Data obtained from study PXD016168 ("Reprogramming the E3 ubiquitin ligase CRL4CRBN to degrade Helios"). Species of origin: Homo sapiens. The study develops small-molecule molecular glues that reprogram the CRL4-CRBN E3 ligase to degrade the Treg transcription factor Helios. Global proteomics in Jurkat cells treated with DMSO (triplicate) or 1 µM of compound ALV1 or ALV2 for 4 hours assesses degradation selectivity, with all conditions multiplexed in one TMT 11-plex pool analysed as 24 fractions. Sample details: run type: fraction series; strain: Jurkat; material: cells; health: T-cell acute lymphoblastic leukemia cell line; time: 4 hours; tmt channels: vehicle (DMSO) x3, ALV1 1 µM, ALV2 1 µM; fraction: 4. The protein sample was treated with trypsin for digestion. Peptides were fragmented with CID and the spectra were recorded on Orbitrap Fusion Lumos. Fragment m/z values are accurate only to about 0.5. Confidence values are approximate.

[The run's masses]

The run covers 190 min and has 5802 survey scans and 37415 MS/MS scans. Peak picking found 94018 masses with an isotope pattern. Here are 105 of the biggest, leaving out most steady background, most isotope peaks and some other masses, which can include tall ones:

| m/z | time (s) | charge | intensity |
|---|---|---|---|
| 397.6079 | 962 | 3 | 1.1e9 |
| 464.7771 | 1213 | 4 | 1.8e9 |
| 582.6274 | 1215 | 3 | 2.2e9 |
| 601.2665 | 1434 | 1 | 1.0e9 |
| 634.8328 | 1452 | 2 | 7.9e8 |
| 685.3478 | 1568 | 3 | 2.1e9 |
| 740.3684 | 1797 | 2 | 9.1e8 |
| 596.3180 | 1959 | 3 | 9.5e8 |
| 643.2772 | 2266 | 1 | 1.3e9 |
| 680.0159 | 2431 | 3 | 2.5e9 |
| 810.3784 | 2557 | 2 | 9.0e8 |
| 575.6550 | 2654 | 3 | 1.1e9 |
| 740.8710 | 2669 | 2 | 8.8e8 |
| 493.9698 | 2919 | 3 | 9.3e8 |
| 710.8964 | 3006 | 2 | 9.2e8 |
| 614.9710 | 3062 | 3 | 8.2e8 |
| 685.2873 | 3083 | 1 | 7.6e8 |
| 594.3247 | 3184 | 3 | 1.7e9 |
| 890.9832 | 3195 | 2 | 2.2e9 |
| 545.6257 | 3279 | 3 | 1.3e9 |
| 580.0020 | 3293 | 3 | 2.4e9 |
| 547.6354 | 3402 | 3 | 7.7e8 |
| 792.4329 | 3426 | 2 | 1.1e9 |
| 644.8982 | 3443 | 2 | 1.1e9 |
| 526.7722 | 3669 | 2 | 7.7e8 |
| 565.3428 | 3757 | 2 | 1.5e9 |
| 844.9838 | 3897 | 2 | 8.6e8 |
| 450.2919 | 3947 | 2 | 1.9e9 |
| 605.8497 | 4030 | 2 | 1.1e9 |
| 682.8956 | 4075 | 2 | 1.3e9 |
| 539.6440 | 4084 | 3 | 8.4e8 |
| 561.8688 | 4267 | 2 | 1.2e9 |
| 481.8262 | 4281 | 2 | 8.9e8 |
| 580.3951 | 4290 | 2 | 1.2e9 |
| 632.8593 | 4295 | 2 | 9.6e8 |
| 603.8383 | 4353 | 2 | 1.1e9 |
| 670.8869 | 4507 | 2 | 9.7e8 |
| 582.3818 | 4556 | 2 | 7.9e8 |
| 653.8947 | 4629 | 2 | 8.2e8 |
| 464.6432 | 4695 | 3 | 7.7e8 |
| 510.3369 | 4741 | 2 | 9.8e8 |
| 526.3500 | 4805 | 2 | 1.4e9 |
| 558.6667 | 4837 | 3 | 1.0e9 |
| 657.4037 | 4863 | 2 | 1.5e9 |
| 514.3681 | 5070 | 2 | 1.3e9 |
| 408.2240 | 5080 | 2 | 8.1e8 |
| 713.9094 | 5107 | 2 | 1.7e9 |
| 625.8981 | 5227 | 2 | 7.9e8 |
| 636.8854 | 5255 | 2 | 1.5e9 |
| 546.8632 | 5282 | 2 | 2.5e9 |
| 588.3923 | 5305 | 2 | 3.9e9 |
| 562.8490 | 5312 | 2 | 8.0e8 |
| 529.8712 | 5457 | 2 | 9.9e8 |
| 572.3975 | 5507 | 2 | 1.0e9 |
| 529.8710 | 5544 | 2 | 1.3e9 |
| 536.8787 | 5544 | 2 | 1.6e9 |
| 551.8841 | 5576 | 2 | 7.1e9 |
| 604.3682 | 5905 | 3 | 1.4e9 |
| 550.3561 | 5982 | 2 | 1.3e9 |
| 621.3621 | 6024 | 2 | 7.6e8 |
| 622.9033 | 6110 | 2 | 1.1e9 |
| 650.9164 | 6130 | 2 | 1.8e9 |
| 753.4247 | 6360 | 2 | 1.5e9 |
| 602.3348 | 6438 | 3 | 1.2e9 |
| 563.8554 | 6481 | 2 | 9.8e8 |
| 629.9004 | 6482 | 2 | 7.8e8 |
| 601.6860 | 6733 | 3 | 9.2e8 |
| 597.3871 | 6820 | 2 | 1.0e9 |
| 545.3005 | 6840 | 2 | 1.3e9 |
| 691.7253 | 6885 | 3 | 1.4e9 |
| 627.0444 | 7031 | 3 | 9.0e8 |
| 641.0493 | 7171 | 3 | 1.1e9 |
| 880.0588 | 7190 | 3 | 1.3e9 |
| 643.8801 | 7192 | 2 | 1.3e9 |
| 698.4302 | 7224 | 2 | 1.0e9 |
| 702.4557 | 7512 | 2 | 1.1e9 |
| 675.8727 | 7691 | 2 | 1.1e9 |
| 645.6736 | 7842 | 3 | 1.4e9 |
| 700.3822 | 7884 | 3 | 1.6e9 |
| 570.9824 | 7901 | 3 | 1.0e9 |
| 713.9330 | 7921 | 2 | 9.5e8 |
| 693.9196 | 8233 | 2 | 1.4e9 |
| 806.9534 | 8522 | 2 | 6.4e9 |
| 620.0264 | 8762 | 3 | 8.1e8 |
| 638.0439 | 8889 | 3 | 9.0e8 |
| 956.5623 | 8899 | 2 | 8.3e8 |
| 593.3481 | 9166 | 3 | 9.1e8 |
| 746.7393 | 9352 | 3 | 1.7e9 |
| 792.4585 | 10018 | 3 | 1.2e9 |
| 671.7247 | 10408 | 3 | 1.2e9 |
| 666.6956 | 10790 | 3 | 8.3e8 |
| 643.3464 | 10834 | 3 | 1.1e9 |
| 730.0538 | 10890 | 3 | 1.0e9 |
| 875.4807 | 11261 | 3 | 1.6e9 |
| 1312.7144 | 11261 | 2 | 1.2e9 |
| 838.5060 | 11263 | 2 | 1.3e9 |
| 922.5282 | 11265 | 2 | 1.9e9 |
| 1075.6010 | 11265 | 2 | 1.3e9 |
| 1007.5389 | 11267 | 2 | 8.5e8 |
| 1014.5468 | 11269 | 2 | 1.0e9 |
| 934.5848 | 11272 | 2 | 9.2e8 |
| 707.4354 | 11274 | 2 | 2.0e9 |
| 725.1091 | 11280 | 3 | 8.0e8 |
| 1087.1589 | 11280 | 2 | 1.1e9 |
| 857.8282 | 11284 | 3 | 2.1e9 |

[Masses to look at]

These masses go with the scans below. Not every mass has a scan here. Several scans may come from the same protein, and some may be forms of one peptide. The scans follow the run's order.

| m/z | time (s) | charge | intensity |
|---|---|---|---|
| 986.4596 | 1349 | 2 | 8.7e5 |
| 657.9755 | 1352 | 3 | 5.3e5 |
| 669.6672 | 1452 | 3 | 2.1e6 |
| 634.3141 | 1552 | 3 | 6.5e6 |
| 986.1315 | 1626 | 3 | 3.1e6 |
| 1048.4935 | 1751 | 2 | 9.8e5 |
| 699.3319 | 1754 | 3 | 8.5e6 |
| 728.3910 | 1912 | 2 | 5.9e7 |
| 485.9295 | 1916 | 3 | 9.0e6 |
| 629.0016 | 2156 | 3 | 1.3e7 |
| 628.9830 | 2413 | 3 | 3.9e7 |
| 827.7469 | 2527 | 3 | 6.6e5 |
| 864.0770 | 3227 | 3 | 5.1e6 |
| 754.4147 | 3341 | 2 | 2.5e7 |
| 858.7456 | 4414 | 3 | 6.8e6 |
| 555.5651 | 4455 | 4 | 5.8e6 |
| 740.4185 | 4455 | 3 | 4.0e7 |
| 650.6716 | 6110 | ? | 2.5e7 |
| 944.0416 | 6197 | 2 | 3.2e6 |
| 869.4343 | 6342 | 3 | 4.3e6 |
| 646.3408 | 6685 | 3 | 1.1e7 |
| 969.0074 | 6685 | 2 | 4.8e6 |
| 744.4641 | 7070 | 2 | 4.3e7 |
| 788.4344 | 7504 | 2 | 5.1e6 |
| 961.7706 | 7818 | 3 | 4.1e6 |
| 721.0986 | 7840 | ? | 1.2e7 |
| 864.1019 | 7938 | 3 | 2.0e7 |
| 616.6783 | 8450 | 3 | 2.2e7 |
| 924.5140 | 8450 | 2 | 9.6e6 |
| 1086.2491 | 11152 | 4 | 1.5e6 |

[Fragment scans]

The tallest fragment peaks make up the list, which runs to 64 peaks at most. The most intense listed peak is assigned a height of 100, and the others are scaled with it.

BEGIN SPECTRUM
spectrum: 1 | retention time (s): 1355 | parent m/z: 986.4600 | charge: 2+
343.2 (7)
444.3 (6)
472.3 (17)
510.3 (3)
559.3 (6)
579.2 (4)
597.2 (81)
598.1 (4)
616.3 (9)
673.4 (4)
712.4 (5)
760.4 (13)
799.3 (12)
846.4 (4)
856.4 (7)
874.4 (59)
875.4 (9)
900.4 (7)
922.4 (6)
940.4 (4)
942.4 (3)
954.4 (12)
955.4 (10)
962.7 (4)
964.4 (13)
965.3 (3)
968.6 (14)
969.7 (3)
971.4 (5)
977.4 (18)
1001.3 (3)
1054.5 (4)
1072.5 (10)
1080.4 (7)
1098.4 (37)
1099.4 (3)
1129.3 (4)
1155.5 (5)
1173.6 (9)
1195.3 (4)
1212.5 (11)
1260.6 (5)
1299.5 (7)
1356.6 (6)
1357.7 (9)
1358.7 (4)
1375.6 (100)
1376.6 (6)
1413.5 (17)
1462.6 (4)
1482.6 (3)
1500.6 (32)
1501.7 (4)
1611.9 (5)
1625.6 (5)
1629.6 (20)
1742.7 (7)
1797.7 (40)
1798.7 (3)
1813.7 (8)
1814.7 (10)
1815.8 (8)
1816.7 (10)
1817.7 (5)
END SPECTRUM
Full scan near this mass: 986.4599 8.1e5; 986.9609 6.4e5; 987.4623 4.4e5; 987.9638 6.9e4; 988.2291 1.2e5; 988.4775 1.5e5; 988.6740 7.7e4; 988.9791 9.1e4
Hits: {"(tmt)-LESGGSNPTTSDSYGDR": "99%"}
From: Protein phosphatase 1 regulatory subunit 12B (PPP1R12B, O60237)
Assignments: 343.2 [b1] | 444.3 [a2] | 472.3 [b2] | 510.3 [y4] | 559.3 [b3] | 579.2 [y5-H2O] | 597.2 [y5] | 598.1 [y5 13C] | 616.3 [b4] | 673.4 [b5] | 712.4 [y6] | 760.4 [b6] | 799.3 [y7] | 846.4 [a7] | 856.4 [b7-H2O] | 874.4 [b7] | 875.4 [b7 13C] | 900.4 [y8] | 954.4 [b8-NH3] | 971.4 [b8] | 977.4 [precursor-H2O++] | 1001.3 [y9] | 1054.5 [b9-H2O] | 1072.5 [b9] | 1080.4 [y10-H2O] | 1098.4 [y10] | 1099.4 [y10 13C] | 1155.5 [b10-H2O] | 1173.6 [b10] | 1212.5 [y11] | 1260.6 [b11] | 1299.5 [y12] | 1356.6 [y13] | 1357.7 [b12-H2O] | 1375.6 [b12] | 1376.6 [b12 13C] | 1413.5 [y14] | 1462.6 [b13] | 1482.6 [y15-H2O] | 1500.6 [y15] | 1501.7 [y15 13C] | 1625.6 [b14] | 1629.6 [y16] | 1797.7 [b16] | 1798.7 [b16 13C]

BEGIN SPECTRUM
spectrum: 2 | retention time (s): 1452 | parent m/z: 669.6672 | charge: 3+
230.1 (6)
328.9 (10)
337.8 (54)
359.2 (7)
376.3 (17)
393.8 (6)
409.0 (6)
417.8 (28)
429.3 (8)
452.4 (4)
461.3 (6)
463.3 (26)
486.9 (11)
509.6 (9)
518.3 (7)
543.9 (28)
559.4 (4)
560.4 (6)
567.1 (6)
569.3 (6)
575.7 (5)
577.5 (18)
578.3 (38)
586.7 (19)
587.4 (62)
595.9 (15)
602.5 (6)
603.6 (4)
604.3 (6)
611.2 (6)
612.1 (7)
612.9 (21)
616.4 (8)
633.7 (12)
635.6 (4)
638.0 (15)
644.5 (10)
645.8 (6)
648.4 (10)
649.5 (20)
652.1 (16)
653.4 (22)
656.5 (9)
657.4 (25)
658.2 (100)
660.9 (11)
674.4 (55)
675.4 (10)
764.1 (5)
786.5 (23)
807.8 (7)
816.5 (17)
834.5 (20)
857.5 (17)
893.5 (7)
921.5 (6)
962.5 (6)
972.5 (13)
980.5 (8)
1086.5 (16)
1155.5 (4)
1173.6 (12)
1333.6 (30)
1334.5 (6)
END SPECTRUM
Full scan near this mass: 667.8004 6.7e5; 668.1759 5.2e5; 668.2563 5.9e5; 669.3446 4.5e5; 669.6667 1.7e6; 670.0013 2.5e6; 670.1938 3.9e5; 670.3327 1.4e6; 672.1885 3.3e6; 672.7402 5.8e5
Hits: {"(tmt)-AAN(deam)GLEADNSC(cam)PNSK(tmt)": "90%"}
From: Leucine zipper protein 1 (LUZP1, Q86V48)
Assignments: 337.8 [y4++] | 376.3 [y1] | 393.8 [b6++] | 417.8 [y5++] | 429.3 [b7++] | 461.3 [y6++] | 463.3 [y2] | 486.9 [b8++] | 518.3 [y7++] | 543.9 [b9++] | 559.4 [y3-H2O] | 560.4 [y3-NH3] | 575.7 [y8++] | 577.5 [y3] | 578.3 [b10-H2O++] | 587.4 [b10++] | 611.2 [y9++] | 656.5 [y4-H2O] | 657.4 [b5] | 658.2 [b11-H2O++] | 674.4 [y4] | 675.4 [y4 13C] | 786.5 [b6] | 816.5 [b14++ or y5-H2O] | 834.5 [y5] | 857.5 [b7] | 921.5 [y6] | 972.5 [b8] | 1086.5 [b9] | 1155.5 [b10-H2O] | 1173.6 [b10] | 1333.6 [b11] | 1334.5 [b11 13C]

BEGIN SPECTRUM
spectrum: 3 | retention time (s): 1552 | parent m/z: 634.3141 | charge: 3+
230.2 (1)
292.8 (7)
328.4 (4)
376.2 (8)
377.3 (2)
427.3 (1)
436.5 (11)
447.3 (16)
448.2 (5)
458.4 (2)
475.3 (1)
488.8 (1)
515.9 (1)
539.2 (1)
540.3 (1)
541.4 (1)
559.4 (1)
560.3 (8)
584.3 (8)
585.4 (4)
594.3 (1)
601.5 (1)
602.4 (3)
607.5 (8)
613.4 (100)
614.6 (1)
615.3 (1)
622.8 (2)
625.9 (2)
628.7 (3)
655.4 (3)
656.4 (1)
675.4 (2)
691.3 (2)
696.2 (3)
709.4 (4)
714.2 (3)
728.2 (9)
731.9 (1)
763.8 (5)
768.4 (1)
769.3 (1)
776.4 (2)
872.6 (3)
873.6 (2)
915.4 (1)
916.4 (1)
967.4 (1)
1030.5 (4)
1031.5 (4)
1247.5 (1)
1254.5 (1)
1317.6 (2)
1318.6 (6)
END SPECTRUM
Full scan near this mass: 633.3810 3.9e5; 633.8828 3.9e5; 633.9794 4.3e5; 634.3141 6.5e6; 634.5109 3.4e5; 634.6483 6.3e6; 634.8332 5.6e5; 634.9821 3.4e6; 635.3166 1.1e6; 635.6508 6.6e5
Hits: {"(tmt)-YM(ox)NNFDSEAHAK(tmt)": "99%"}
From: Integrator complex subunit 10 (INTS10, Q9NVR2)
Assignments: 292.8 [y3++] | 328.4 [y4++] | 376.2 [y1] | 377.3 [y1 13C] | 436.5 [y6++] | 447.3 [y2] | 448.2 [y2 13C] | 458.4 [b5++] | 584.3 [y3] | 655.4 [y4] | 656.4 [y4 13C] | 728.2 [b10++] | 1030.5 [b6] | 1317.6 [b9]

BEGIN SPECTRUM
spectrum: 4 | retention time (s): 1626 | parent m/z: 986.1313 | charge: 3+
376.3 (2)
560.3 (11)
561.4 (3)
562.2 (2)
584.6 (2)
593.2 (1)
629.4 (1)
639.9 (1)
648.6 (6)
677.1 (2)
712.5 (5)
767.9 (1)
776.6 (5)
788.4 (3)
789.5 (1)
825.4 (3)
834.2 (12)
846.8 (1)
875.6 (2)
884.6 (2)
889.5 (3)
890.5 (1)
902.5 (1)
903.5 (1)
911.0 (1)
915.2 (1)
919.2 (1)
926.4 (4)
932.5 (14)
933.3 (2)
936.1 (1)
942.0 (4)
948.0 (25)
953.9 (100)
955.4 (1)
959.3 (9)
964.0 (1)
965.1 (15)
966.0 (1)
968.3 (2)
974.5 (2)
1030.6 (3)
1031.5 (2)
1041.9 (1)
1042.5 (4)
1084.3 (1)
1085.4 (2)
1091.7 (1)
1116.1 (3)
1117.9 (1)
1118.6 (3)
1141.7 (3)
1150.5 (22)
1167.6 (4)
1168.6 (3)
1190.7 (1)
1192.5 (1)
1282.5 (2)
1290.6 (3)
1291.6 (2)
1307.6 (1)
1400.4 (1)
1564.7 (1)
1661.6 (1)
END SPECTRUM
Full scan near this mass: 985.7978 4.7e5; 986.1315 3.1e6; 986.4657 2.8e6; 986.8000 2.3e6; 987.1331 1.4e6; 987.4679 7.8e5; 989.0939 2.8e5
Hits: {"(tmt)-STQIENQHQGAQDTSDLM(ox)S(ph)PSK(tmt)": "90%"}
From: Integrator complex subunit 10 (INTS10, Q9NVR2)
Assignments: 560.3 [y3] | 561.4 [y3 13C] | 584.6 [b8++] | 629.4 [y4-H3PO4] | 648.6 [b9++] | 677.1 [b10++] | 712.5 [b11++] | 776.6 [b12++] | 788.4 [b5] | 789.5 [b5 13C] | 834.2 [b13++] | 875.6 [b14-H2O++] | 889.5 [y6-H3PO4] | 890.5 [y6-H3PO4 13C] | 953.9 [precursor-H3PO4+++] | 1030.6 [b7] | 1031.5 [b7 13C] | 1150.5 [b8-NH3 or b19-H3PO4++] | 1167.6 [b8] | 1168.6 [b8 13C] | 1290.6 [y9] | 1291.6 [y9 13C] | 1307.6 [y10-H3PO4]

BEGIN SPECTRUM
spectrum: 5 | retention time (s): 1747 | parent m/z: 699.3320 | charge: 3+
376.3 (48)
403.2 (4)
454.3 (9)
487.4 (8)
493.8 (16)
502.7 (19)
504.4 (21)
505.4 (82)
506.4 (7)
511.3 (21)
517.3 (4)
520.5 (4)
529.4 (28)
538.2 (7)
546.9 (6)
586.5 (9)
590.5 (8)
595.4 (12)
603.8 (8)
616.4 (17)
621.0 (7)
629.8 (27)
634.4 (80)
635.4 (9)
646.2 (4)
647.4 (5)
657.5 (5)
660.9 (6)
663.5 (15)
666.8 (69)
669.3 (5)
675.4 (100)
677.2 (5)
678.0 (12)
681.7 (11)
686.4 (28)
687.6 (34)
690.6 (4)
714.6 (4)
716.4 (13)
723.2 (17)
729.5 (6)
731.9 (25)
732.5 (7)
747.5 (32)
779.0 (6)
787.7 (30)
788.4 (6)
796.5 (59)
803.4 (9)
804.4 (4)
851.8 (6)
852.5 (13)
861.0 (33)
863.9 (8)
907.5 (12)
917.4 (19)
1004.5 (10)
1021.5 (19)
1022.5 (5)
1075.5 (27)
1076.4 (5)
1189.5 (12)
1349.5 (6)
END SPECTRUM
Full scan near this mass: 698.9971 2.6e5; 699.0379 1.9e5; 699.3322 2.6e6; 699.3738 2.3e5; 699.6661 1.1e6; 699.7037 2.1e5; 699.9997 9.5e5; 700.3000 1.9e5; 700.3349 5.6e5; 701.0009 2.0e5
Hits: {"(tmt)-C(cam)NPDSNSANC(cam)LEEK(tmt)": "99%"}
From: Serglycin (SRGN, P10124)
Assignments: 376.3 [y1] | 454.3 [y5++] | 487.4 [y2-H2O] | 493.8 [b7-H2O++] | 502.7 [b7++] | 504.4 [b2] | 505.4 [y2] | 506.4 [y2 13C] | 511.3 [y6++] | 529.4 [b8-H2O++] | 546.9 [y7++] | 586.5 [b9-H2O++] | 590.5 [y8++] | 595.4 [b9++] | 616.4 [y3-H2O] | 634.4 [y3] | 635.4 [y3 13C] | 647.4 [y9++] | 675.4 [b10++] | 716.4 [b4] | 729.5 [y4-H2O] | 731.9 [b11++] | 747.5 [y4] | 796.5 [b12++] | 803.4 [b5] | 804.4 [b5 13C] | 851.8 [b13-H2O++] | 861.0 [b13++] | 907.5 [y5] | 917.4 [b6] | 1004.5 [b7] | 1021.5 [y6] | 1022.5 [y6 13C] | 1075.5 [b8] | 1076.4 [b8 13C] | 1189.5 [b9] | 1349.5 [b10]

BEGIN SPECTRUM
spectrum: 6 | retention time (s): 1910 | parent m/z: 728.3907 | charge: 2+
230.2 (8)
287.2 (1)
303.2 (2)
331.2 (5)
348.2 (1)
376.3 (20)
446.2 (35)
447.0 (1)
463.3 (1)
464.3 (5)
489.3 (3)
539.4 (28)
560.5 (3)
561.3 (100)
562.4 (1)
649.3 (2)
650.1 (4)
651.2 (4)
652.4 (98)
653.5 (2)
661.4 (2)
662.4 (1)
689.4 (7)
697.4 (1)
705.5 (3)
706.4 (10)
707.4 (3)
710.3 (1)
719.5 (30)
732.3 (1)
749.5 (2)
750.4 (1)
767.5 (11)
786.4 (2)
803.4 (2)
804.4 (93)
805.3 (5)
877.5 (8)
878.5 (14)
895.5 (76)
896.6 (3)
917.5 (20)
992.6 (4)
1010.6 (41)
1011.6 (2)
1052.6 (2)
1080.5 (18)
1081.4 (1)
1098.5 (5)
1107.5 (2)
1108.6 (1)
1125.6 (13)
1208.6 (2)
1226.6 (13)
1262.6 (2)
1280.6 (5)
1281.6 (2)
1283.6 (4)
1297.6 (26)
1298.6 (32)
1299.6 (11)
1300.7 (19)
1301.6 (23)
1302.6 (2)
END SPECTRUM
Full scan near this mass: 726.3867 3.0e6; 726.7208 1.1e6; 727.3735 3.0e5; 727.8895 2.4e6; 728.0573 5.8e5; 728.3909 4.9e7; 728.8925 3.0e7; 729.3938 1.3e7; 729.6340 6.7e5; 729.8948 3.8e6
Hits: {"(tmt)-TDDQDIYK(tmt)": "99%"}
From: T-cell surface antigen CD2 (CD2, P06729)
Assignments: 303.2 [a1] | 331.2 [b1] | 376.3 [y1] | 446.2 [b2] | 539.4 [y2] | 561.3 [b3] | 562.4 [b3 13C] | 652.4 [y3] | 653.5 [y3 13C] | 689.4 [b4] | 719.5 [precursor-H2O++] | 767.5 [y4] | 786.4 [b5-H2O] | 804.4 [b5] | 805.3 [b5 13C] | 877.5 [y5-H2O] | 878.5 [y5-NH3] | 895.5 [y5] | 896.6 [y5 13C] | 917.5 [b6] | 992.6 [y6-H2O] | 1010.6 [y6] | 1011.6 [y6 13C] | 1052.6 [a7] | 1080.5 [b7] | 1081.4 [b7 13C] | 1125.6 [y7]

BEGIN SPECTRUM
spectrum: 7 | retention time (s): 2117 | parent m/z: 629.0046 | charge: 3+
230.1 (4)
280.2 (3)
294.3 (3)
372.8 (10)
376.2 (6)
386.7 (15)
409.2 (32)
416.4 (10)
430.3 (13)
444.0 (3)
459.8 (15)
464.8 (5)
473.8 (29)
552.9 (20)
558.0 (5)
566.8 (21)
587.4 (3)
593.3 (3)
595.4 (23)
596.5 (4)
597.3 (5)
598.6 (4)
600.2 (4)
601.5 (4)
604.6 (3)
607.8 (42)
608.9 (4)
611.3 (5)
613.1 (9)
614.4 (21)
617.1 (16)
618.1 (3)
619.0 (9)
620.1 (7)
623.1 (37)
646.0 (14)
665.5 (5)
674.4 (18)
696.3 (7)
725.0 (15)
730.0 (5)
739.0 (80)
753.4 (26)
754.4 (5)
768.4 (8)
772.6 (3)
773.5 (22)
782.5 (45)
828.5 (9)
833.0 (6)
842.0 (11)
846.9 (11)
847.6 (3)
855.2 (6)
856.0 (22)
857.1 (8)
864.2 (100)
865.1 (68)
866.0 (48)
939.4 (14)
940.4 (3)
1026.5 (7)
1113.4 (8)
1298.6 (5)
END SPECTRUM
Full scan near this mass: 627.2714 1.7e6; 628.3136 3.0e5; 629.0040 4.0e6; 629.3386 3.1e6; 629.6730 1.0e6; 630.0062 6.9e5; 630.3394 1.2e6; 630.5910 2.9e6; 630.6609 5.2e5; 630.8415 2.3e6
Hits: {"(tmt)-K(tmt)GQSSWGTGESFR": "99%"}
From: Lamin-B2 (LMNB2, Q03252)
Assignments: 294.3 [b1++] | 386.7 [b3++] | 409.2 [y3] | 430.3 [b4++] | 473.8 [b5++] | 566.8 [b6++] | 587.4 [b1] | 595.4 [y5 or b7++] | 623.1 [precursor-H2O+++] | 646.0 [b8++] | 665.5 [b9-H2O++] | 674.4 [b9++] | 696.3 [y6] | 730.0 [b10-H2O++] | 739.0 [b10++] | 753.4 [y7] | 754.4 [y7 13C] | 772.6 [b3] | 773.5 [b11-H2O++] | 782.5 [b11++] | 846.9 [b12-H2O++] | 856.0 [b12++] | 939.4 [y8] | 940.4 [y8 13C] | 1026.5 [y9] | 1113.4 [y10] | 1298.6 [y12]

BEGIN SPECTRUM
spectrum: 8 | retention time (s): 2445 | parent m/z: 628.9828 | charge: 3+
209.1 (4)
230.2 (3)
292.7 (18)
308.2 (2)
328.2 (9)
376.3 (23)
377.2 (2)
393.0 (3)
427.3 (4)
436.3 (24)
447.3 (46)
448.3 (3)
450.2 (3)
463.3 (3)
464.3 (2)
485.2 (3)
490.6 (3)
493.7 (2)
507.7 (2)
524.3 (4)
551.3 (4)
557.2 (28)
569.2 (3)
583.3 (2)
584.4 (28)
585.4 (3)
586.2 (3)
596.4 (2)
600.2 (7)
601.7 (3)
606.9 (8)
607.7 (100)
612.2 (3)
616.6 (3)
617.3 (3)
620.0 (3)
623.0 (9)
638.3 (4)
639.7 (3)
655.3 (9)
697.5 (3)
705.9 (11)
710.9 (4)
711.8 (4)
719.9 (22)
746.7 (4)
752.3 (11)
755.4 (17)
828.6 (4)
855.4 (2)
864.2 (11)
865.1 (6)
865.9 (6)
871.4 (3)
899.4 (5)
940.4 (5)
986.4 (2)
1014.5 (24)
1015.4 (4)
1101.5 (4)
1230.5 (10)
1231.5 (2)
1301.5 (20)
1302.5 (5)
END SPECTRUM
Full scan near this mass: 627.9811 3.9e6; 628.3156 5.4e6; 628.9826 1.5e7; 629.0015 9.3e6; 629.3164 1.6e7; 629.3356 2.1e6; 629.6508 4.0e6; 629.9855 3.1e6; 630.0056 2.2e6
Compared with scan 3, this peptide measures about 15.99 Da lighter. Shared peaks include scan 3's y1, y2, y3, y3++, y4, y4++ and y6++. Shifted by that mass, divided by the ion's charge: scan 3's b6 to 1014.5, b9 to 1301.5, b10++ to 719.9.
Hits: {"(tmt)-YMNNFDSEAHAK(tmt)": "99%"}
From: Integrator complex subunit 10 (INTS10, Q9NVR2)
Assignments: 292.7 [y3++] | 328.2 [y4++] | 376.3 [y1] | 377.2 [y1 13C] | 427.3 [y6-H2O++] | 436.3 [y6++] | 447.3 [y2] | 448.3 [y2 13C] | 493.7 [y7++] | 507.7 [b6++] | 524.3 [b2] | 551.3 [b7++] | 584.4 [y3] | 585.4 [y3 13C] | 606.9 [b8-H2O++] | 623.0 [precursor-H2O+++] | 638.3 [b3] | 655.3 [y4] | 719.9 [b10++] | 752.3 [b4] | 755.4 [b11++] | 871.4 [y6] | 899.4 [b5] | 986.4 [y7] | 1014.5 [b6] | 1015.4 [b6 13C] | 1101.5 [b7] | 1230.5 [b8] | 1231.5 [b8 13C] | 1301.5 [b9] | 1302.5 [b9 13C]

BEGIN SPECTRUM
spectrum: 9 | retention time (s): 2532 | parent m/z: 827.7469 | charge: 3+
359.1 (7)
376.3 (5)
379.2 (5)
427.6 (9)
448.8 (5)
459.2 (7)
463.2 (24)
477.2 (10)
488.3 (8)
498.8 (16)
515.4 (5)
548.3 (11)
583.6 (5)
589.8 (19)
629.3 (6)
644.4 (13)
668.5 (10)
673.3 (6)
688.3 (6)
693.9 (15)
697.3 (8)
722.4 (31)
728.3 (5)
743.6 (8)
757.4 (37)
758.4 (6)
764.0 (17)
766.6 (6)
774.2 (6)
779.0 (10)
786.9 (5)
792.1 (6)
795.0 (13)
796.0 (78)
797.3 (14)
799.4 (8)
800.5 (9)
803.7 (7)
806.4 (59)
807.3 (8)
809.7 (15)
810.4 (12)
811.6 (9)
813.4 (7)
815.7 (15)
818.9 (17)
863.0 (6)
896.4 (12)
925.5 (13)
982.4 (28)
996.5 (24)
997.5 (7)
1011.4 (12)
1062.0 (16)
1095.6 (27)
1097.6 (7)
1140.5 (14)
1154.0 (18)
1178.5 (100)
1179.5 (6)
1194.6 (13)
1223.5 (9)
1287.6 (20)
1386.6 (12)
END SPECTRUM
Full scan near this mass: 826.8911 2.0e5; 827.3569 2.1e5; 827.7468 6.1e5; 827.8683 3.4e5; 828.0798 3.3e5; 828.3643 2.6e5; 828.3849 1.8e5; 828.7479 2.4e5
Hits: {"(tmt)-EGVNQPAAVVM(ox)EDSSPHEALR": "99%"}
From: Leucine zipper protein 1 (LUZP1, Q86V48)
Assignments: 379.2 [b5++] | 448.8 [y8++] | 463.2 [b7++ or y12+++] | 488.3 [y4] | 498.8 [b8++] | 515.4 [b3] | 548.3 [b9++] | 629.3 [b4] | 644.4 [y11++] | 693.9 [y12++] | 722.4 [y6] | 743.6 [y13++] | 757.4 [b5] | 758.4 [b5 13C] | 779.0 [y14++] | 863.0 [y16++] | 896.4 [y8] | 925.5 [b7] | 996.5 [b8] | 1011.4 [y9] | 1062.0 [y20++ or b18++] | 1095.6 [b9] | 1097.6 [b19++] | 1140.5 [y10] | 1154.0 [b20++] | 1194.6 [b10] | 1287.6 [y11] | 1386.6 [y12]

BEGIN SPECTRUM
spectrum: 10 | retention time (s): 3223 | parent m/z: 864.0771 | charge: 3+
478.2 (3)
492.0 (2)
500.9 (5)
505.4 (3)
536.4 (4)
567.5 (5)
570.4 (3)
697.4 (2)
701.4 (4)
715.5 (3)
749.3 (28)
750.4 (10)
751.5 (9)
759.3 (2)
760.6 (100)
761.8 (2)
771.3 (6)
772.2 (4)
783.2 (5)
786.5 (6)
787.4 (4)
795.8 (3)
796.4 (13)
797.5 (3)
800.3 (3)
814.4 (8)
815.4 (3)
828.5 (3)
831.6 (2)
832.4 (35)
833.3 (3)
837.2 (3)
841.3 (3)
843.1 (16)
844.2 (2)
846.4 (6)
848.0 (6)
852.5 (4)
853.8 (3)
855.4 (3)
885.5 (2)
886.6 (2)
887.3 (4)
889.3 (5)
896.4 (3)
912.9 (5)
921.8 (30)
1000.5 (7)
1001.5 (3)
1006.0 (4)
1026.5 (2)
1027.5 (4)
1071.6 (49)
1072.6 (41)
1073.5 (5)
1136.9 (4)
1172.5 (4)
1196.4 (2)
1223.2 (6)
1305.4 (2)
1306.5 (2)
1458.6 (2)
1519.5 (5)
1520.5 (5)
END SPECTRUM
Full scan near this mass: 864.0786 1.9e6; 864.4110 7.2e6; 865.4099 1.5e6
Hits: {"(tmt)-VQISEVDAPPEGDQM(ox)PSSTDSR": "90%"}
From: Ras association domain-containing protein 2 (RASSF2, P50749)
Assignments: 478.2 [y4] | 570.4 [b3] | 749.3 [y7] | 750.4 [y7 13C] | 760.6 [y14++] | 786.5 [b5] | 787.4 [b5 13C] | 795.8 [y15++] | 848.0 [b14++] | 885.5 [b6] | 896.4 [y8] | 921.8 [b15++] | 1000.5 [b7] | 1001.5 [b7 13C] | 1071.6 [b8] | 1072.6 [b8 13C] | 1196.4 [y11] | 1519.5 [y14] | 1520.5 [y14 13C]

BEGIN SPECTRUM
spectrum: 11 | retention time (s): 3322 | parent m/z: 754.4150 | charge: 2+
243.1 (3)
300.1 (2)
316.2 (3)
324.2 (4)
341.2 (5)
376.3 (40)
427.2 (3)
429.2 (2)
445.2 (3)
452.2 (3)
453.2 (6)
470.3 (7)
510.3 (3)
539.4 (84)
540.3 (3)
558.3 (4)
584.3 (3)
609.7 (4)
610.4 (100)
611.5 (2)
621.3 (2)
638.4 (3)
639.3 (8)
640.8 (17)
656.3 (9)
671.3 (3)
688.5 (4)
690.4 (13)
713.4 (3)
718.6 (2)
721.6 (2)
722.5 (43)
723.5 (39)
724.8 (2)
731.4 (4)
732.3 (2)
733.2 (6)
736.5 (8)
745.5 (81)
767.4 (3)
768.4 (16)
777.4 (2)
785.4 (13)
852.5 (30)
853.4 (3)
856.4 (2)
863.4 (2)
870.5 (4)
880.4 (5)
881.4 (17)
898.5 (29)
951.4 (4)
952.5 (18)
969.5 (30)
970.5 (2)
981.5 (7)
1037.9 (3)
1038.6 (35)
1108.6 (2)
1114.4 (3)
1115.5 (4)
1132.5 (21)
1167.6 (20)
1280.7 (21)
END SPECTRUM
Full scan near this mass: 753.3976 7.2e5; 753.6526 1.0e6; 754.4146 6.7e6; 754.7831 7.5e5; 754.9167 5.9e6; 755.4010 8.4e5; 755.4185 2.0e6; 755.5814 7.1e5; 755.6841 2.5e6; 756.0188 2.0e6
Hits: {"QVLEGEEIAYK(tmt)": "99%"}
From: Lamin-B2 (LMNB2, Q03252)
Assignments: 324.2 [b3-NH3] | 341.2 [b3] | 376.3 [y1] | 452.2 [b4-H2O] | 453.2 [b4-NH3] | 470.3 [b4] | 510.3 [b5-NH3] | 539.4 [y2] | 540.3 [y2 13C] | 584.3 [y8++] | 610.4 [y3] | 611.5 [y3 13C] | 638.4 [b6-H2O] | 639.3 [b6-NH3] | 640.8 [y9++] | 656.3 [b6] | 690.4 [y10++] | 745.5 [precursor-H2O++] | 767.4 [b7-H2O] | 768.4 [b7-NH3] | 785.4 [b7] | 852.5 [y5] | 853.4 [y5 13C] | 870.5 [a8] | 880.4 [b8-H2O] | 881.4 [b8-NH3] | 898.5 [b8] | 951.4 [b9-H2O] | 952.5 [b9-NH3] | 969.5 [b9] | 970.5 [b9 13C] | 981.5 [y6] | 1038.6 [y7] | 1114.4 [b10-H2O] | 1115.5 [b10-NH3] | 1132.5 [b10] | 1167.6 [y8] | 1280.7 [y9]

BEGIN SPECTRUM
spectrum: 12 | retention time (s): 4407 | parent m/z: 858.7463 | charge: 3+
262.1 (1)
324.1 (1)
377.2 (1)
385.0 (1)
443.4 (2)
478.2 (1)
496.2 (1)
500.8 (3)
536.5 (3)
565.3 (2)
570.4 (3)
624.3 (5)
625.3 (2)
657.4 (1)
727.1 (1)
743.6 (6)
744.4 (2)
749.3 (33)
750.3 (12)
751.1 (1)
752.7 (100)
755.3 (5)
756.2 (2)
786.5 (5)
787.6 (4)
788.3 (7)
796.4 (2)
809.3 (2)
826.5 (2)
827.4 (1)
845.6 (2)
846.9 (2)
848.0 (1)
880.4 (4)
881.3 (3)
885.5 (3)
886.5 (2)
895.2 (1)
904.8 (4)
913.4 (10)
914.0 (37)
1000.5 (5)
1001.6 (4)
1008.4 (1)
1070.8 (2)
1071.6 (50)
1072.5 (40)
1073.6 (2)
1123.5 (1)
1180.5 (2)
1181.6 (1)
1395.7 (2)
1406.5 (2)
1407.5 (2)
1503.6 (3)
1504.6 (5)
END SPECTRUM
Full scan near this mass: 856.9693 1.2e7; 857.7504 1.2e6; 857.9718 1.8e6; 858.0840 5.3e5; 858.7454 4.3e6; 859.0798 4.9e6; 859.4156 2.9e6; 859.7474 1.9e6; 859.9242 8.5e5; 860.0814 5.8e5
Compared with scan 10, this peptide measures about 15.99 Da lighter. Shared peaks include scan 10's b3, b5, b6, b7, b8 and y7. Moved by the same mass, divided by the ion's charge: scan 10's b15++ to 913.4, y8 to 880.4, y11 to 1180.5, y14 to 1503.6, y14++ to 752.7.
Hits: {"(tmt)-VQISEVDAPPEGDQMPSSTDSR": "99%"}
From: Ras association domain-containing protein 2 (RASSF2, P50749)
Assignments: 262.1 [y2] | 500.8 [b7++] | 570.4 [b3] | 657.4 [b4] | 749.3 [y7] | 750.3 [y7 13C] | 752.7 [y14++] | 786.5 [b5] | 880.4 [y8] | 881.3 [y8 13C] | 885.5 [b6] | 886.5 [b6 13C] | 913.4 [b15++] | 1000.5 [b7] | 1071.6 [b8] | 1072.5 [b8 13C] | 1180.5 [y11] | 1181.6 [y11 13C] | 1406.5 [y13] | 1503.6 [y14]

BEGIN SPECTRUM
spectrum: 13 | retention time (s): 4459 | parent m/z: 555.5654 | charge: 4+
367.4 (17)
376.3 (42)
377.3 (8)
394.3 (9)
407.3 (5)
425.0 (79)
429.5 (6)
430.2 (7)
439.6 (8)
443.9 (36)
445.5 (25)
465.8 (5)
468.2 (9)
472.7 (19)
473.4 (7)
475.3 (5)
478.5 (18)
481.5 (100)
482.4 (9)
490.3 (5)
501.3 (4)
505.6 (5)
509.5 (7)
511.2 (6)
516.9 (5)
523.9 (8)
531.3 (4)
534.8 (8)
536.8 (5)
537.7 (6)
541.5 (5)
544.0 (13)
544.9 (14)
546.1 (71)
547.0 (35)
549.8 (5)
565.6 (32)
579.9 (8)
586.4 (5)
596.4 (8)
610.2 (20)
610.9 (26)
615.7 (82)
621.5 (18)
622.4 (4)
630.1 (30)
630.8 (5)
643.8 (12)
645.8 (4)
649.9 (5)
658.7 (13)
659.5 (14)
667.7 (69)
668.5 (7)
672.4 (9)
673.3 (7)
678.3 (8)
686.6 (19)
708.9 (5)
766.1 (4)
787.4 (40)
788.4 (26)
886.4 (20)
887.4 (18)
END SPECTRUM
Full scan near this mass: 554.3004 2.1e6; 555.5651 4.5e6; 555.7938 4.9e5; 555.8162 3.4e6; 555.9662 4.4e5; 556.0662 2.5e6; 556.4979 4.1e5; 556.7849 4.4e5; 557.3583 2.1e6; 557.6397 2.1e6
Hits: {"(tmt)-EAELDVNEELDK(tmt)K(tmt)": "99%"}
From: Platelet-activating factor acetylhydrolase IB subunit beta (PAFAH1B1, P43034)
Assignments: 367.4 [y2++] | 376.3 [y1] | 377.3 [y1 13C] | 425.0 [y3++] | 430.2 [b2] | 443.9 [b6++] | 445.5 [y7+++] | 478.5 [y8+++] | 481.5 [y4++] | 531.3 [a3] | 546.1 [y5++] | 565.6 [b8++] | 630.1 [b9++] | 667.7 [y7++] | 672.4 [b4] | 686.6 [b10++] | 787.4 [b5] | 788.4 [b5 13C] | 886.4 [b6]

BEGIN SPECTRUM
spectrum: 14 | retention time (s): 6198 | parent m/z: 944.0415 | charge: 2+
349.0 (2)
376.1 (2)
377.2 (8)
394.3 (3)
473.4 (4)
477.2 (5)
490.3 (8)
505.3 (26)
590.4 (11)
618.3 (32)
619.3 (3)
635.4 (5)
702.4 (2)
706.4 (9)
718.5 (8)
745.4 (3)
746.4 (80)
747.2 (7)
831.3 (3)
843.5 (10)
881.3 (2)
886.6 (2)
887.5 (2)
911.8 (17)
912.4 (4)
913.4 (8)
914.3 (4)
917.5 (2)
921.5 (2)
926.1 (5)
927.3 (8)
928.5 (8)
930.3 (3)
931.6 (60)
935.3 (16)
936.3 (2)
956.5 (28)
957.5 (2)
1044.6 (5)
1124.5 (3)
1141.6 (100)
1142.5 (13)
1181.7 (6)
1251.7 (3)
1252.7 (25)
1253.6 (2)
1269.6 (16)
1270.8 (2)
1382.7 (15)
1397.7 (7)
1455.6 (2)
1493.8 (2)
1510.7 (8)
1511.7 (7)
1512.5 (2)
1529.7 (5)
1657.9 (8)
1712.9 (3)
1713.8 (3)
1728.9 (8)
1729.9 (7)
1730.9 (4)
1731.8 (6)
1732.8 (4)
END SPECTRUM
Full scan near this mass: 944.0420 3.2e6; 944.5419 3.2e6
Hits: {"(tmt)-FQIQPLPQSENK(tmt)": "99%"}
From: PHD finger protein 21A (PHF21A, Q96BD5)
Assignments: 376.1 [y1] | 377.2 [b1] | 477.2 [a2] | 490.3 [y2] | 505.3 [b2] | 590.4 [a3] | 618.3 [b3] | 619.3 [y3] | 635.4 [y9++] | 706.4 [y4] | 718.5 [a4] | 746.4 [b4] | 747.2 [b4 13C] | 843.5 [b5] | 913.4 [y6-H2O] | 928.5 [a6] | 931.6 [y6] | 935.3 [precursor-H2O++] | 956.5 [b6] | 957.5 [b6 13C] | 1044.6 [y7] | 1124.5 [y8-NH3] | 1141.6 [y8] | 1142.5 [y8 13C] | 1181.7 [b8] | 1252.7 [y9-NH3] | 1253.6 [y9-NH3 13C] | 1269.6 [y9] | 1270.8 [y9 13C] | 1382.7 [y10] | 1397.7 [b10] | 1510.7 [y11]

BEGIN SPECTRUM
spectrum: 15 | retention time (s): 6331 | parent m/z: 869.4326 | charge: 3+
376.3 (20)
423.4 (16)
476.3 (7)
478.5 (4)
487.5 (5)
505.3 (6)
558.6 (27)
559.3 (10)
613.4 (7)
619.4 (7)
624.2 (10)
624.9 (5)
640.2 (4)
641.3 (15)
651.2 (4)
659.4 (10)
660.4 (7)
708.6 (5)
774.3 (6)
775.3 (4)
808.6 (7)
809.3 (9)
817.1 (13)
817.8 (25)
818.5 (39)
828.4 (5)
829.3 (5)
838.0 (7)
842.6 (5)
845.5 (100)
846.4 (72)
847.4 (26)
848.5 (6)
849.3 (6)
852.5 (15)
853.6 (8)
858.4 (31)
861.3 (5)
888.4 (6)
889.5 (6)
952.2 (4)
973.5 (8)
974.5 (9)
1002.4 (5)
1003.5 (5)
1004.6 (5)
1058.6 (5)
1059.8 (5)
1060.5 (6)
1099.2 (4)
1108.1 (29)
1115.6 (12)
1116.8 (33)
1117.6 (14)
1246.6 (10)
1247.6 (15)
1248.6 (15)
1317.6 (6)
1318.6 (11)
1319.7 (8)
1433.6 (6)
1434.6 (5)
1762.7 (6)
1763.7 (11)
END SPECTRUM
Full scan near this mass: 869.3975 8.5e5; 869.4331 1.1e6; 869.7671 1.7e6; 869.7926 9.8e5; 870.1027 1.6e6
Hits: {"(tmt)-VM(ox)PSDLNLMADNSQPENEK(tmt)": "99%"}
From: Forkhead box protein K2 (FOXK2, Q01167)
Assignments: 376.3 [y1] | 423.4 [y5++] | 476.3 [b2] | 505.3 [y2] | 558.6 [b8++] | 619.4 [y3] | 624.2 [b9++] | 659.4 [b10++] | 808.6 [b13-H2O++] | 817.8 [b13++] | 828.4 [y5-NH3] | 845.5 [y5] | 888.4 [b6] | 973.5 [y6] | 1002.4 [b7] | 1060.5 [y7] | 1115.6 [b8] | 1246.6 [b9] | 1317.6 [b10]

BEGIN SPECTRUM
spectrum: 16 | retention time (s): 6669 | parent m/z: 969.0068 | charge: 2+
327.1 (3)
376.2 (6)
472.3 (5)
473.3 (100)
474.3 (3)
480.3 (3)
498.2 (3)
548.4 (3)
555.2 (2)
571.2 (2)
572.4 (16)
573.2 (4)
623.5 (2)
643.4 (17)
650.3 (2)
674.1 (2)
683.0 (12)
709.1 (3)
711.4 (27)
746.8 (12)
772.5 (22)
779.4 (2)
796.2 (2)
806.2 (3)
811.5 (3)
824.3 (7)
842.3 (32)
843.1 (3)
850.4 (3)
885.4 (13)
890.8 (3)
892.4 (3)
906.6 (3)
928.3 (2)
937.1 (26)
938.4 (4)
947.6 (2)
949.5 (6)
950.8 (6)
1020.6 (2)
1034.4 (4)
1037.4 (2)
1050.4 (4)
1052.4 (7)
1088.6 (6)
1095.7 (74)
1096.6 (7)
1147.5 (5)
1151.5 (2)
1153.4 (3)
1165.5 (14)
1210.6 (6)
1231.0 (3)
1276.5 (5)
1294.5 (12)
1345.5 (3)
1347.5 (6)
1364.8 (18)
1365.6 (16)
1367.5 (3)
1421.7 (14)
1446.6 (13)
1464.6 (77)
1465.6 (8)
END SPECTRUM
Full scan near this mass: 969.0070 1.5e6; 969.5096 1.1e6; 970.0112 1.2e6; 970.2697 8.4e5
Hits: {"EGEEAGPGDPLLEAVPK(tmt)": "99%"}
From: Hsp90 co-chaperone Cdc37 (CDC37, Q16543)
Assignments: 376.2 [y1] | 473.3 [y2] | 474.3 [y2 13C] | 498.2 [b5-H2O] | 548.4 [y8++] | 555.2 [b6-H2O] | 572.4 [y3] | 573.2 [b6] | 643.4 [y4] | 683.0 [y11++] | 711.4 [y12++] | 746.8 [y13++] | 772.5 [y5] | 811.5 [y14++] | 824.3 [b9-H2O] | 842.3 [b9] | 843.1 [b9 13C] | 885.4 [y6] | 1034.4 [b11-H2O] | 1052.4 [b11] | 1095.7 [y8] | 1096.6 [y8 13C] | 1147.5 [b12-H2O] | 1165.5 [b12] | 1210.6 [y9] | 1276.5 [b13-H2O] | 1294.5 [b13] | 1347.5 [b14-H2O] | 1364.8 [y11] | 1365.6 [b14] | 1421.7 [y12] | 1446.6 [b15-H2O] | 1464.6 [b15] | 1465.6 [b15 13C]

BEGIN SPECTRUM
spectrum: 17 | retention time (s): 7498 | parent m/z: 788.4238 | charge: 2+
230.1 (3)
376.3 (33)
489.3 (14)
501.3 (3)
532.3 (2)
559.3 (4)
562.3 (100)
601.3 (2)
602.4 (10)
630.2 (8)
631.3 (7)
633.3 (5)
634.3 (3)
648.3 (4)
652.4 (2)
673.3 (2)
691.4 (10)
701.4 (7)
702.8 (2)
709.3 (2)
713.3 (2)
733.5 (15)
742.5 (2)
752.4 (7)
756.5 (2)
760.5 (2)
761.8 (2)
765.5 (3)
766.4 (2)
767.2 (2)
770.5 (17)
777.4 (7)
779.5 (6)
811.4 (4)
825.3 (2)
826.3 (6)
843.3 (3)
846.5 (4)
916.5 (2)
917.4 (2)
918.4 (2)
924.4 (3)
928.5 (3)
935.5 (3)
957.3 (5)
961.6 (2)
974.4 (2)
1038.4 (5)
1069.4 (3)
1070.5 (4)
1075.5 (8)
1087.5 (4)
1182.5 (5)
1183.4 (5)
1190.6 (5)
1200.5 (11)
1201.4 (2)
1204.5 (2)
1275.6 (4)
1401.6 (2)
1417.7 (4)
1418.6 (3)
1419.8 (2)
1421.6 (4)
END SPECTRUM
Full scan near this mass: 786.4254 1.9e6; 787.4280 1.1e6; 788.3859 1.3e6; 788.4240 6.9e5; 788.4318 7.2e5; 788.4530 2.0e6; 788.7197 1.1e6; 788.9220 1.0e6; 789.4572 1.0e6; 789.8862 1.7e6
Hits: {"(tmt)-AAEFYINYVTR": "90%"}
From: Integrator complex subunit 10 (INTS10, Q9NVR2)
Assignments: 501.3 [b3] | 630.2 [b4-H2O] | 648.3 [b4] | 652.4 [y5] | 765.5 [y6] | 779.5 [precursor-H2O++] | 811.4 [b5] | 924.4 [b6] | 928.5 [y7] | 1038.4 [b7] | 1075.5 [y8] | 1204.5 [y9] | 1275.6 [y10] | 1401.6 [b10]

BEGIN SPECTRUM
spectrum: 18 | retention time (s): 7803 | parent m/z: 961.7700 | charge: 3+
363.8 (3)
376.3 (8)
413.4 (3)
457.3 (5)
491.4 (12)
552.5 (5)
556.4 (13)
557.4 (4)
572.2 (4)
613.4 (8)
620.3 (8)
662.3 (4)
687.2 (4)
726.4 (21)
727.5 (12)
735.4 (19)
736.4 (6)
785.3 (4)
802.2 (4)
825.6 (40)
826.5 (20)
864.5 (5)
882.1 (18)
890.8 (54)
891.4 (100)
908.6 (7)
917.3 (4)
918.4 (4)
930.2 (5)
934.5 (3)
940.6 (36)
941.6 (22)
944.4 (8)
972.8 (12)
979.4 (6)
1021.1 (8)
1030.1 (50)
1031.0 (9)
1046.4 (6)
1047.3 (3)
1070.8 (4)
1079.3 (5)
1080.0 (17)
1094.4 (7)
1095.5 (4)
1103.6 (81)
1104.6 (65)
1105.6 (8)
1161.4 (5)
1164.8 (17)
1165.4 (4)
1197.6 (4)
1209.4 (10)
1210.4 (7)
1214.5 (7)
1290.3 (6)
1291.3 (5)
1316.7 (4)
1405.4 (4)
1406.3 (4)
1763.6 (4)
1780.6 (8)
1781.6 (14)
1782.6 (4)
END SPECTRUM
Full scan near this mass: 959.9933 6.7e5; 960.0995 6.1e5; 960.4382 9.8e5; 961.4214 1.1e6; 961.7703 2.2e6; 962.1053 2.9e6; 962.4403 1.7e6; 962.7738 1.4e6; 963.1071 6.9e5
Hits: {"(tmt)-GGLVGLVDYPDDDEDDDEDEDK(tmt)": "99%"}
From: Serine/threonine-protein phosphatase 4 regulatory subunit 3A (PPP4R3A, Q6IN85)
Assignments: 376.3 [y1] | 457.3 [b3] | 491.4 [y2] | 556.4 [b4] | 557.4 [b4 13C] | 613.4 [b5] | 620.3 [y3] | 726.4 [b6] | 727.5 [b6 13C] | 735.4 [y4] | 736.4 [y4 13C] | 825.6 [b7] | 826.5 [b7 13C] | 864.5 [y5] | 882.1 [y13-H2O++] | 890.8 [y13++] | 940.6 [b8] | 941.6 [b8 13C] | 972.8 [y14++] | 979.4 [y6] | 1030.1 [y15++] | 1094.4 [y7] | 1095.5 [y7 13C] | 1103.6 [b9] | 1104.6 [b9 13C] | 1164.8 [y18++] | 1209.4 [y8] | 1210.4 [y8 13C] | 1780.6 [y13]

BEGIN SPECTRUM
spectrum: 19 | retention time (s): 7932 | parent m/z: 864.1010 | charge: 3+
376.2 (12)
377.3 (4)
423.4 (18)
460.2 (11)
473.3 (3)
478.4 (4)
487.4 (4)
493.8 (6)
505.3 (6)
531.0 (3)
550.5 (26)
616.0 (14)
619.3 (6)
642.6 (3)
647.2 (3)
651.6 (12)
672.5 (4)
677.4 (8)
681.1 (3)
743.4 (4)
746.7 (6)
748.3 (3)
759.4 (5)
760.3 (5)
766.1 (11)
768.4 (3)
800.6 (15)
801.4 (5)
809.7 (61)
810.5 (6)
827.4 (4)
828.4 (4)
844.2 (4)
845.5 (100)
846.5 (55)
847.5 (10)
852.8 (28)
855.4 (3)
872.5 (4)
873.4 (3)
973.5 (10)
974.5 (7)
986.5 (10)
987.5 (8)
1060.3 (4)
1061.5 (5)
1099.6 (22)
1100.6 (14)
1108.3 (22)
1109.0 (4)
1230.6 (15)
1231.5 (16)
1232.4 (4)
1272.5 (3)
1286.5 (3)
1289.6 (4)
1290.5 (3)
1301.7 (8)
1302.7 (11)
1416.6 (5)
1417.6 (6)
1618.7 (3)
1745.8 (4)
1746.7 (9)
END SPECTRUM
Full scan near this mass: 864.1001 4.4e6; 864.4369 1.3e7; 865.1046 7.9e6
Relative to scan 15, the neutral mass is about 15.99 Da lighter. Shared peaks include scan 15's y1, y2, y3, y5, y5++ and y6. Shifted by that mass, divided by the ion's charge: that scan's b2 to 460.2, b6 to 872.5, b7 to 986.5, b8 to 1099.6, b8++ to 550.5.
Hits: {"(tmt)-VMPSDLNLMADNSQPENEK(tmt)": "99%"}
From: Forkhead box protein K2 (FOXK2, Q01167)
Assignments: 376.2 [y1] | 377.3 [y1 13C] | 423.4 [y5++] | 460.2 [b2] | 505.3 [y2] | 531.0 [y7++] | 550.5 [b8++] | 616.0 [b9++] | 619.3 [y3] | 651.6 [b10++] | 681.1 [y10++] | 748.3 [y4] | 759.4 [b5] | 766.1 [b12++] | 800.6 [b13-H2O++] | 809.7 [b13++] | 827.4 [y5-H2O] | 828.4 [y5-NH3] | 845.5 [y5] | 846.5 [y5 13C] | 872.5 [b6] | 973.5 [y6] | 974.5 [y6 13C] | 986.5 [b7] | 1099.6 [b8] | 1100.6 [b8 13C] | 1108.3 [b18++] | 1230.6 [b9] | 1289.6 [y9] | 1290.5 [y9 13C] | 1301.7 [b10] | 1416.6 [b11] | 1745.8 [b14]

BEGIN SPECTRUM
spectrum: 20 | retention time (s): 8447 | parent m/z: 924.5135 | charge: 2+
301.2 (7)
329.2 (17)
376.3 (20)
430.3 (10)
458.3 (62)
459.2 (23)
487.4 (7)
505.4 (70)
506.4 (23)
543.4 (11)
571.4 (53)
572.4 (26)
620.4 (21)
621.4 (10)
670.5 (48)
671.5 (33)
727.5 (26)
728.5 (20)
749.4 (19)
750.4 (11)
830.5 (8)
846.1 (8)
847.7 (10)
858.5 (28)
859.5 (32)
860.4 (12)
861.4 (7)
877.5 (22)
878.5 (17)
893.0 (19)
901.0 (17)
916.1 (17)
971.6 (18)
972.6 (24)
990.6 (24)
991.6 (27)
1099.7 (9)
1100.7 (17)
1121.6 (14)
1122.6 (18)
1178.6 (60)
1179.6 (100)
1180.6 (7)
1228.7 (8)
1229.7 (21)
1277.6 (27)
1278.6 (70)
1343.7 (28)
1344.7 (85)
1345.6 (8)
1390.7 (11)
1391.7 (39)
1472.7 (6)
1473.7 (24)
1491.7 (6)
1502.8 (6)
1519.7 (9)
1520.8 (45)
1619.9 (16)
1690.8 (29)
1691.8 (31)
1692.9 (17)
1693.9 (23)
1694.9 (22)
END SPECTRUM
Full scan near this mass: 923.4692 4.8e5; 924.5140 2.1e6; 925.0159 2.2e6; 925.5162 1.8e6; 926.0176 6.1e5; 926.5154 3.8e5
Hits: {"(tmt)-VEIVGMLQEDEK(tmt)": "99%"}
From: Serine/threonine-protein phosphatase 4 regulatory subunit 3A (PPP4R3A, Q6IN85)
Assignments: 301.2 [a1] | 329.2 [b1] | 376.3 [y1] | 430.3 [a2] | 458.3 [b2] | 459.2 [b2 13C] | 487.4 [y2-H2O] | 505.4 [y2] | 506.4 [y2 13C] | 543.4 [a3] | 571.4 [b3] | 572.4 [b3 13C] | 620.4 [y3] | 621.4 [y3 13C] | 670.5 [b4] | 727.5 [b5] | 749.4 [y4] | 750.4 [y4 13C] | 830.5 [a6] | 858.5 [b6] | 859.5 [y5-H2O] | 877.5 [y5] | 971.6 [b7] | 972.6 [y6-H2O] | 990.6 [y6] | 1099.7 [b8] | 1121.6 [y7] | 1178.6 [y8] | 1228.7 [b9] | 1277.6 [y9] | 1343.7 [b10] | 1390.7 [y10] | 1472.7 [b11] | 1502.8 [y11-NH3] | 1519.7 [y11]

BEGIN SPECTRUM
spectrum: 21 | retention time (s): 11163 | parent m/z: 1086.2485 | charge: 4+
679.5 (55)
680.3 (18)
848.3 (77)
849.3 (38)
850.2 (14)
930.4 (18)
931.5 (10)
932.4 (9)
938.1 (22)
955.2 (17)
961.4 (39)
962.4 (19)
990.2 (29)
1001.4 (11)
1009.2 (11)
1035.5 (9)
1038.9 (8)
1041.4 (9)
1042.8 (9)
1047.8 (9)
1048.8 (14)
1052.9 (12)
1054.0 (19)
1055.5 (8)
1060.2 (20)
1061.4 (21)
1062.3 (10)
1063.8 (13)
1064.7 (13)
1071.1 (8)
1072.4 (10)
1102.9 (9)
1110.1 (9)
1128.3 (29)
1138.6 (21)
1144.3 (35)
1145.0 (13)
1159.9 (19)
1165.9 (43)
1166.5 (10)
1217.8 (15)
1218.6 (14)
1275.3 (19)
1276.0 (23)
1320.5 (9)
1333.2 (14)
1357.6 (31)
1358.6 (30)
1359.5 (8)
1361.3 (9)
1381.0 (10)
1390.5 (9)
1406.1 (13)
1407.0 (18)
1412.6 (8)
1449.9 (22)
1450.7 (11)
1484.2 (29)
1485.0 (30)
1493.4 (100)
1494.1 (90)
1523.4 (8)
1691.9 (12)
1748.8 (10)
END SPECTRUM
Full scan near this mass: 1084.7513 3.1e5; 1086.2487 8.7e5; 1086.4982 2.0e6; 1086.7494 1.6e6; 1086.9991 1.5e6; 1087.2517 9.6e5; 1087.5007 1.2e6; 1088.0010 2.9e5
Hits: {"(tmt)-DPSVDITQDLVDESEEERFDDM(ox)SSPGLELPSC(cam)ELSR": "90%"}
From: Serine/threonine-protein phosphatase 4 regulatory subunit 3A (PPP4R3A, Q6IN85)
Assignments: 679.5 [y12++] | 848.3 [y7] | 849.3 [y7 13C] | 961.4 [y8] | 962.4 [y8 13C] | 1072.4 [y9-H2O] | 1144.3 [b18++] | 1217.8 [b19++] | 1275.3 [b20++] | 1357.6 [y12] | 1358.6 [y12 13C] | 1406.1 [b22++] | 1412.6 [b11] | 1449.9 [b23++] | 1484.2 [b24-H2O++] | 1493.4 [b24++]

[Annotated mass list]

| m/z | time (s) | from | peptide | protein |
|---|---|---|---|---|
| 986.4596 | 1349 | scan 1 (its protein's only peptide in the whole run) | (tmt)-LESGGSNPTTSDSYGDR | PPP1R12B (rests on one peptide) |
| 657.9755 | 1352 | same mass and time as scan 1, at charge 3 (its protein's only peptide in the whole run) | (tmt)-LESGGSNPTTSDSYGDR | PPP1R12B (rests on one peptide) |
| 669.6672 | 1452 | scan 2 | (tmt)-AAN(deam)GLEADNSC(cam)PNSK(tmt) | LUZP1 |
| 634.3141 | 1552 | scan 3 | (tmt)-YM(ox)NNFDSEAHAK(tmt) | INTS10 |
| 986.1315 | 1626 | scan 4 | (tmt)-STQIENQHQGAQDTSDLM(ox)S(ph)PSK(tmt) | INTS10 |
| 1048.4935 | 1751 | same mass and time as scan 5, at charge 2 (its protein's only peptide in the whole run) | (tmt)-C(cam)NPDSNSANC(cam)LEEK(tmt) | SRGN (rests on one peptide) |
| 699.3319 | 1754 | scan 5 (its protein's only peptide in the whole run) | (tmt)-C(cam)NPDSNSANC(cam)LEEK(tmt) | SRGN (rests on one peptide) |
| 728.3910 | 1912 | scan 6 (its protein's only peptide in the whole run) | (tmt)-TDDQDIYK(tmt) | CD2 (rests on one peptide) |
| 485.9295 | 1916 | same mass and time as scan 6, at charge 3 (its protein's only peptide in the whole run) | (tmt)-TDDQDIYK(tmt) | CD2 (rests on one peptide) |
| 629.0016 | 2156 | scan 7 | (tmt)-K(tmt)GQSSWGTGESFR | LMNB2 |
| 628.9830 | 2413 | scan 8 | (tmt)-YMNNFDSEAHAK(tmt) | INTS10 |
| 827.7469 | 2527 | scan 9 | (tmt)-EGVNQPAAVVM(ox)EDSSPHEALR | LUZP1 |
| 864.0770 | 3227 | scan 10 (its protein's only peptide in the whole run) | (tmt)-VQISEVDAPPEGDQM(ox)PSSTDSR | RASSF2 (rests on one peptide) |
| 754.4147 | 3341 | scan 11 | QVLEGEEIAYK(tmt) | LMNB2 |
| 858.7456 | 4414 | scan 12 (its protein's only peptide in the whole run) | (tmt)-VQISEVDAPPEGDQMPSSTDSR | RASSF2 (rests on one peptide) |
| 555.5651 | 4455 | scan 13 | (tmt)-EAELDVNEELDK(tmt)K(tmt) | PAFAH1B1 |
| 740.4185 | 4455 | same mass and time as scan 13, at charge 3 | (tmt)-EAELDVNEELDK(tmt)K(tmt) | PAFAH1B1 |
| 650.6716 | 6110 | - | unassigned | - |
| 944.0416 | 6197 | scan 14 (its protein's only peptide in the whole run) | (tmt)-FQIQPLPQSENK(tmt) | PHF21A (rests on one peptide) |
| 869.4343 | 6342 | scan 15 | (tmt)-VM(ox)PSDLNLMADNSQPENEK(tmt) | FOXK2 |
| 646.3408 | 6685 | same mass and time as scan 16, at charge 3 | EGEEAGPGDPLLEAVPK(tmt) | CDC37 |
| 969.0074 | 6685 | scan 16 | EGEEAGPGDPLLEAVPK(tmt) | CDC37 |
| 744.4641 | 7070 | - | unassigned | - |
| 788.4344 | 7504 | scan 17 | (tmt)-AAEFYINYVTR | INTS10 |
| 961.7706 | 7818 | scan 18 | (tmt)-GGLVGLVDYPDDDEDDDEDEDK(tmt) | PPP4R3A |
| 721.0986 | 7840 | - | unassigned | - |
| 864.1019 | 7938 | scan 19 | (tmt)-VMPSDLNLMADNSQPENEK(tmt) | FOXK2 |
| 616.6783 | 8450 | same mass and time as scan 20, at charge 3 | (tmt)-VEIVGMLQEDEK(tmt) | PPP4R3A |
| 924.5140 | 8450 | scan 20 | (tmt)-VEIVGMLQEDEK(tmt) | PPP4R3A |
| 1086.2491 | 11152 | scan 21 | (tmt)-DPSVDITQDLVDESEEERFDDM(ox)SSPGLELPSC(cam)ELSR | PPP4R3A |

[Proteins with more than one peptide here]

- Scans 2 and 9: 2 peptides of Leucine zipper protein 1 (LUZP1, Q86V48). These scans cover residues 584-598 and 625-645 of its 1076 residues.
- Scans 3, 4, 8 and 17: 3 peptides of Integrator complex subunit 10 (INTS10, Q9NVR2). These scans cover residues 202-234 and 294-305 of its 710 residues.
- Scans 7 and 11: 2 peptides of Lamin-B2 (LMNB2, Q03252). These scans cover residues 506-516 and 549-561 of its 620 residues.
- Scans 18, 20 and 21: 3 peptides of Serine/threonine-protein phosphatase 4 regulatory subunit 3A (PPP4R3A, Q6IN85). These scans cover residues 104-139, 298-309 and 798-819 of its 833 residues.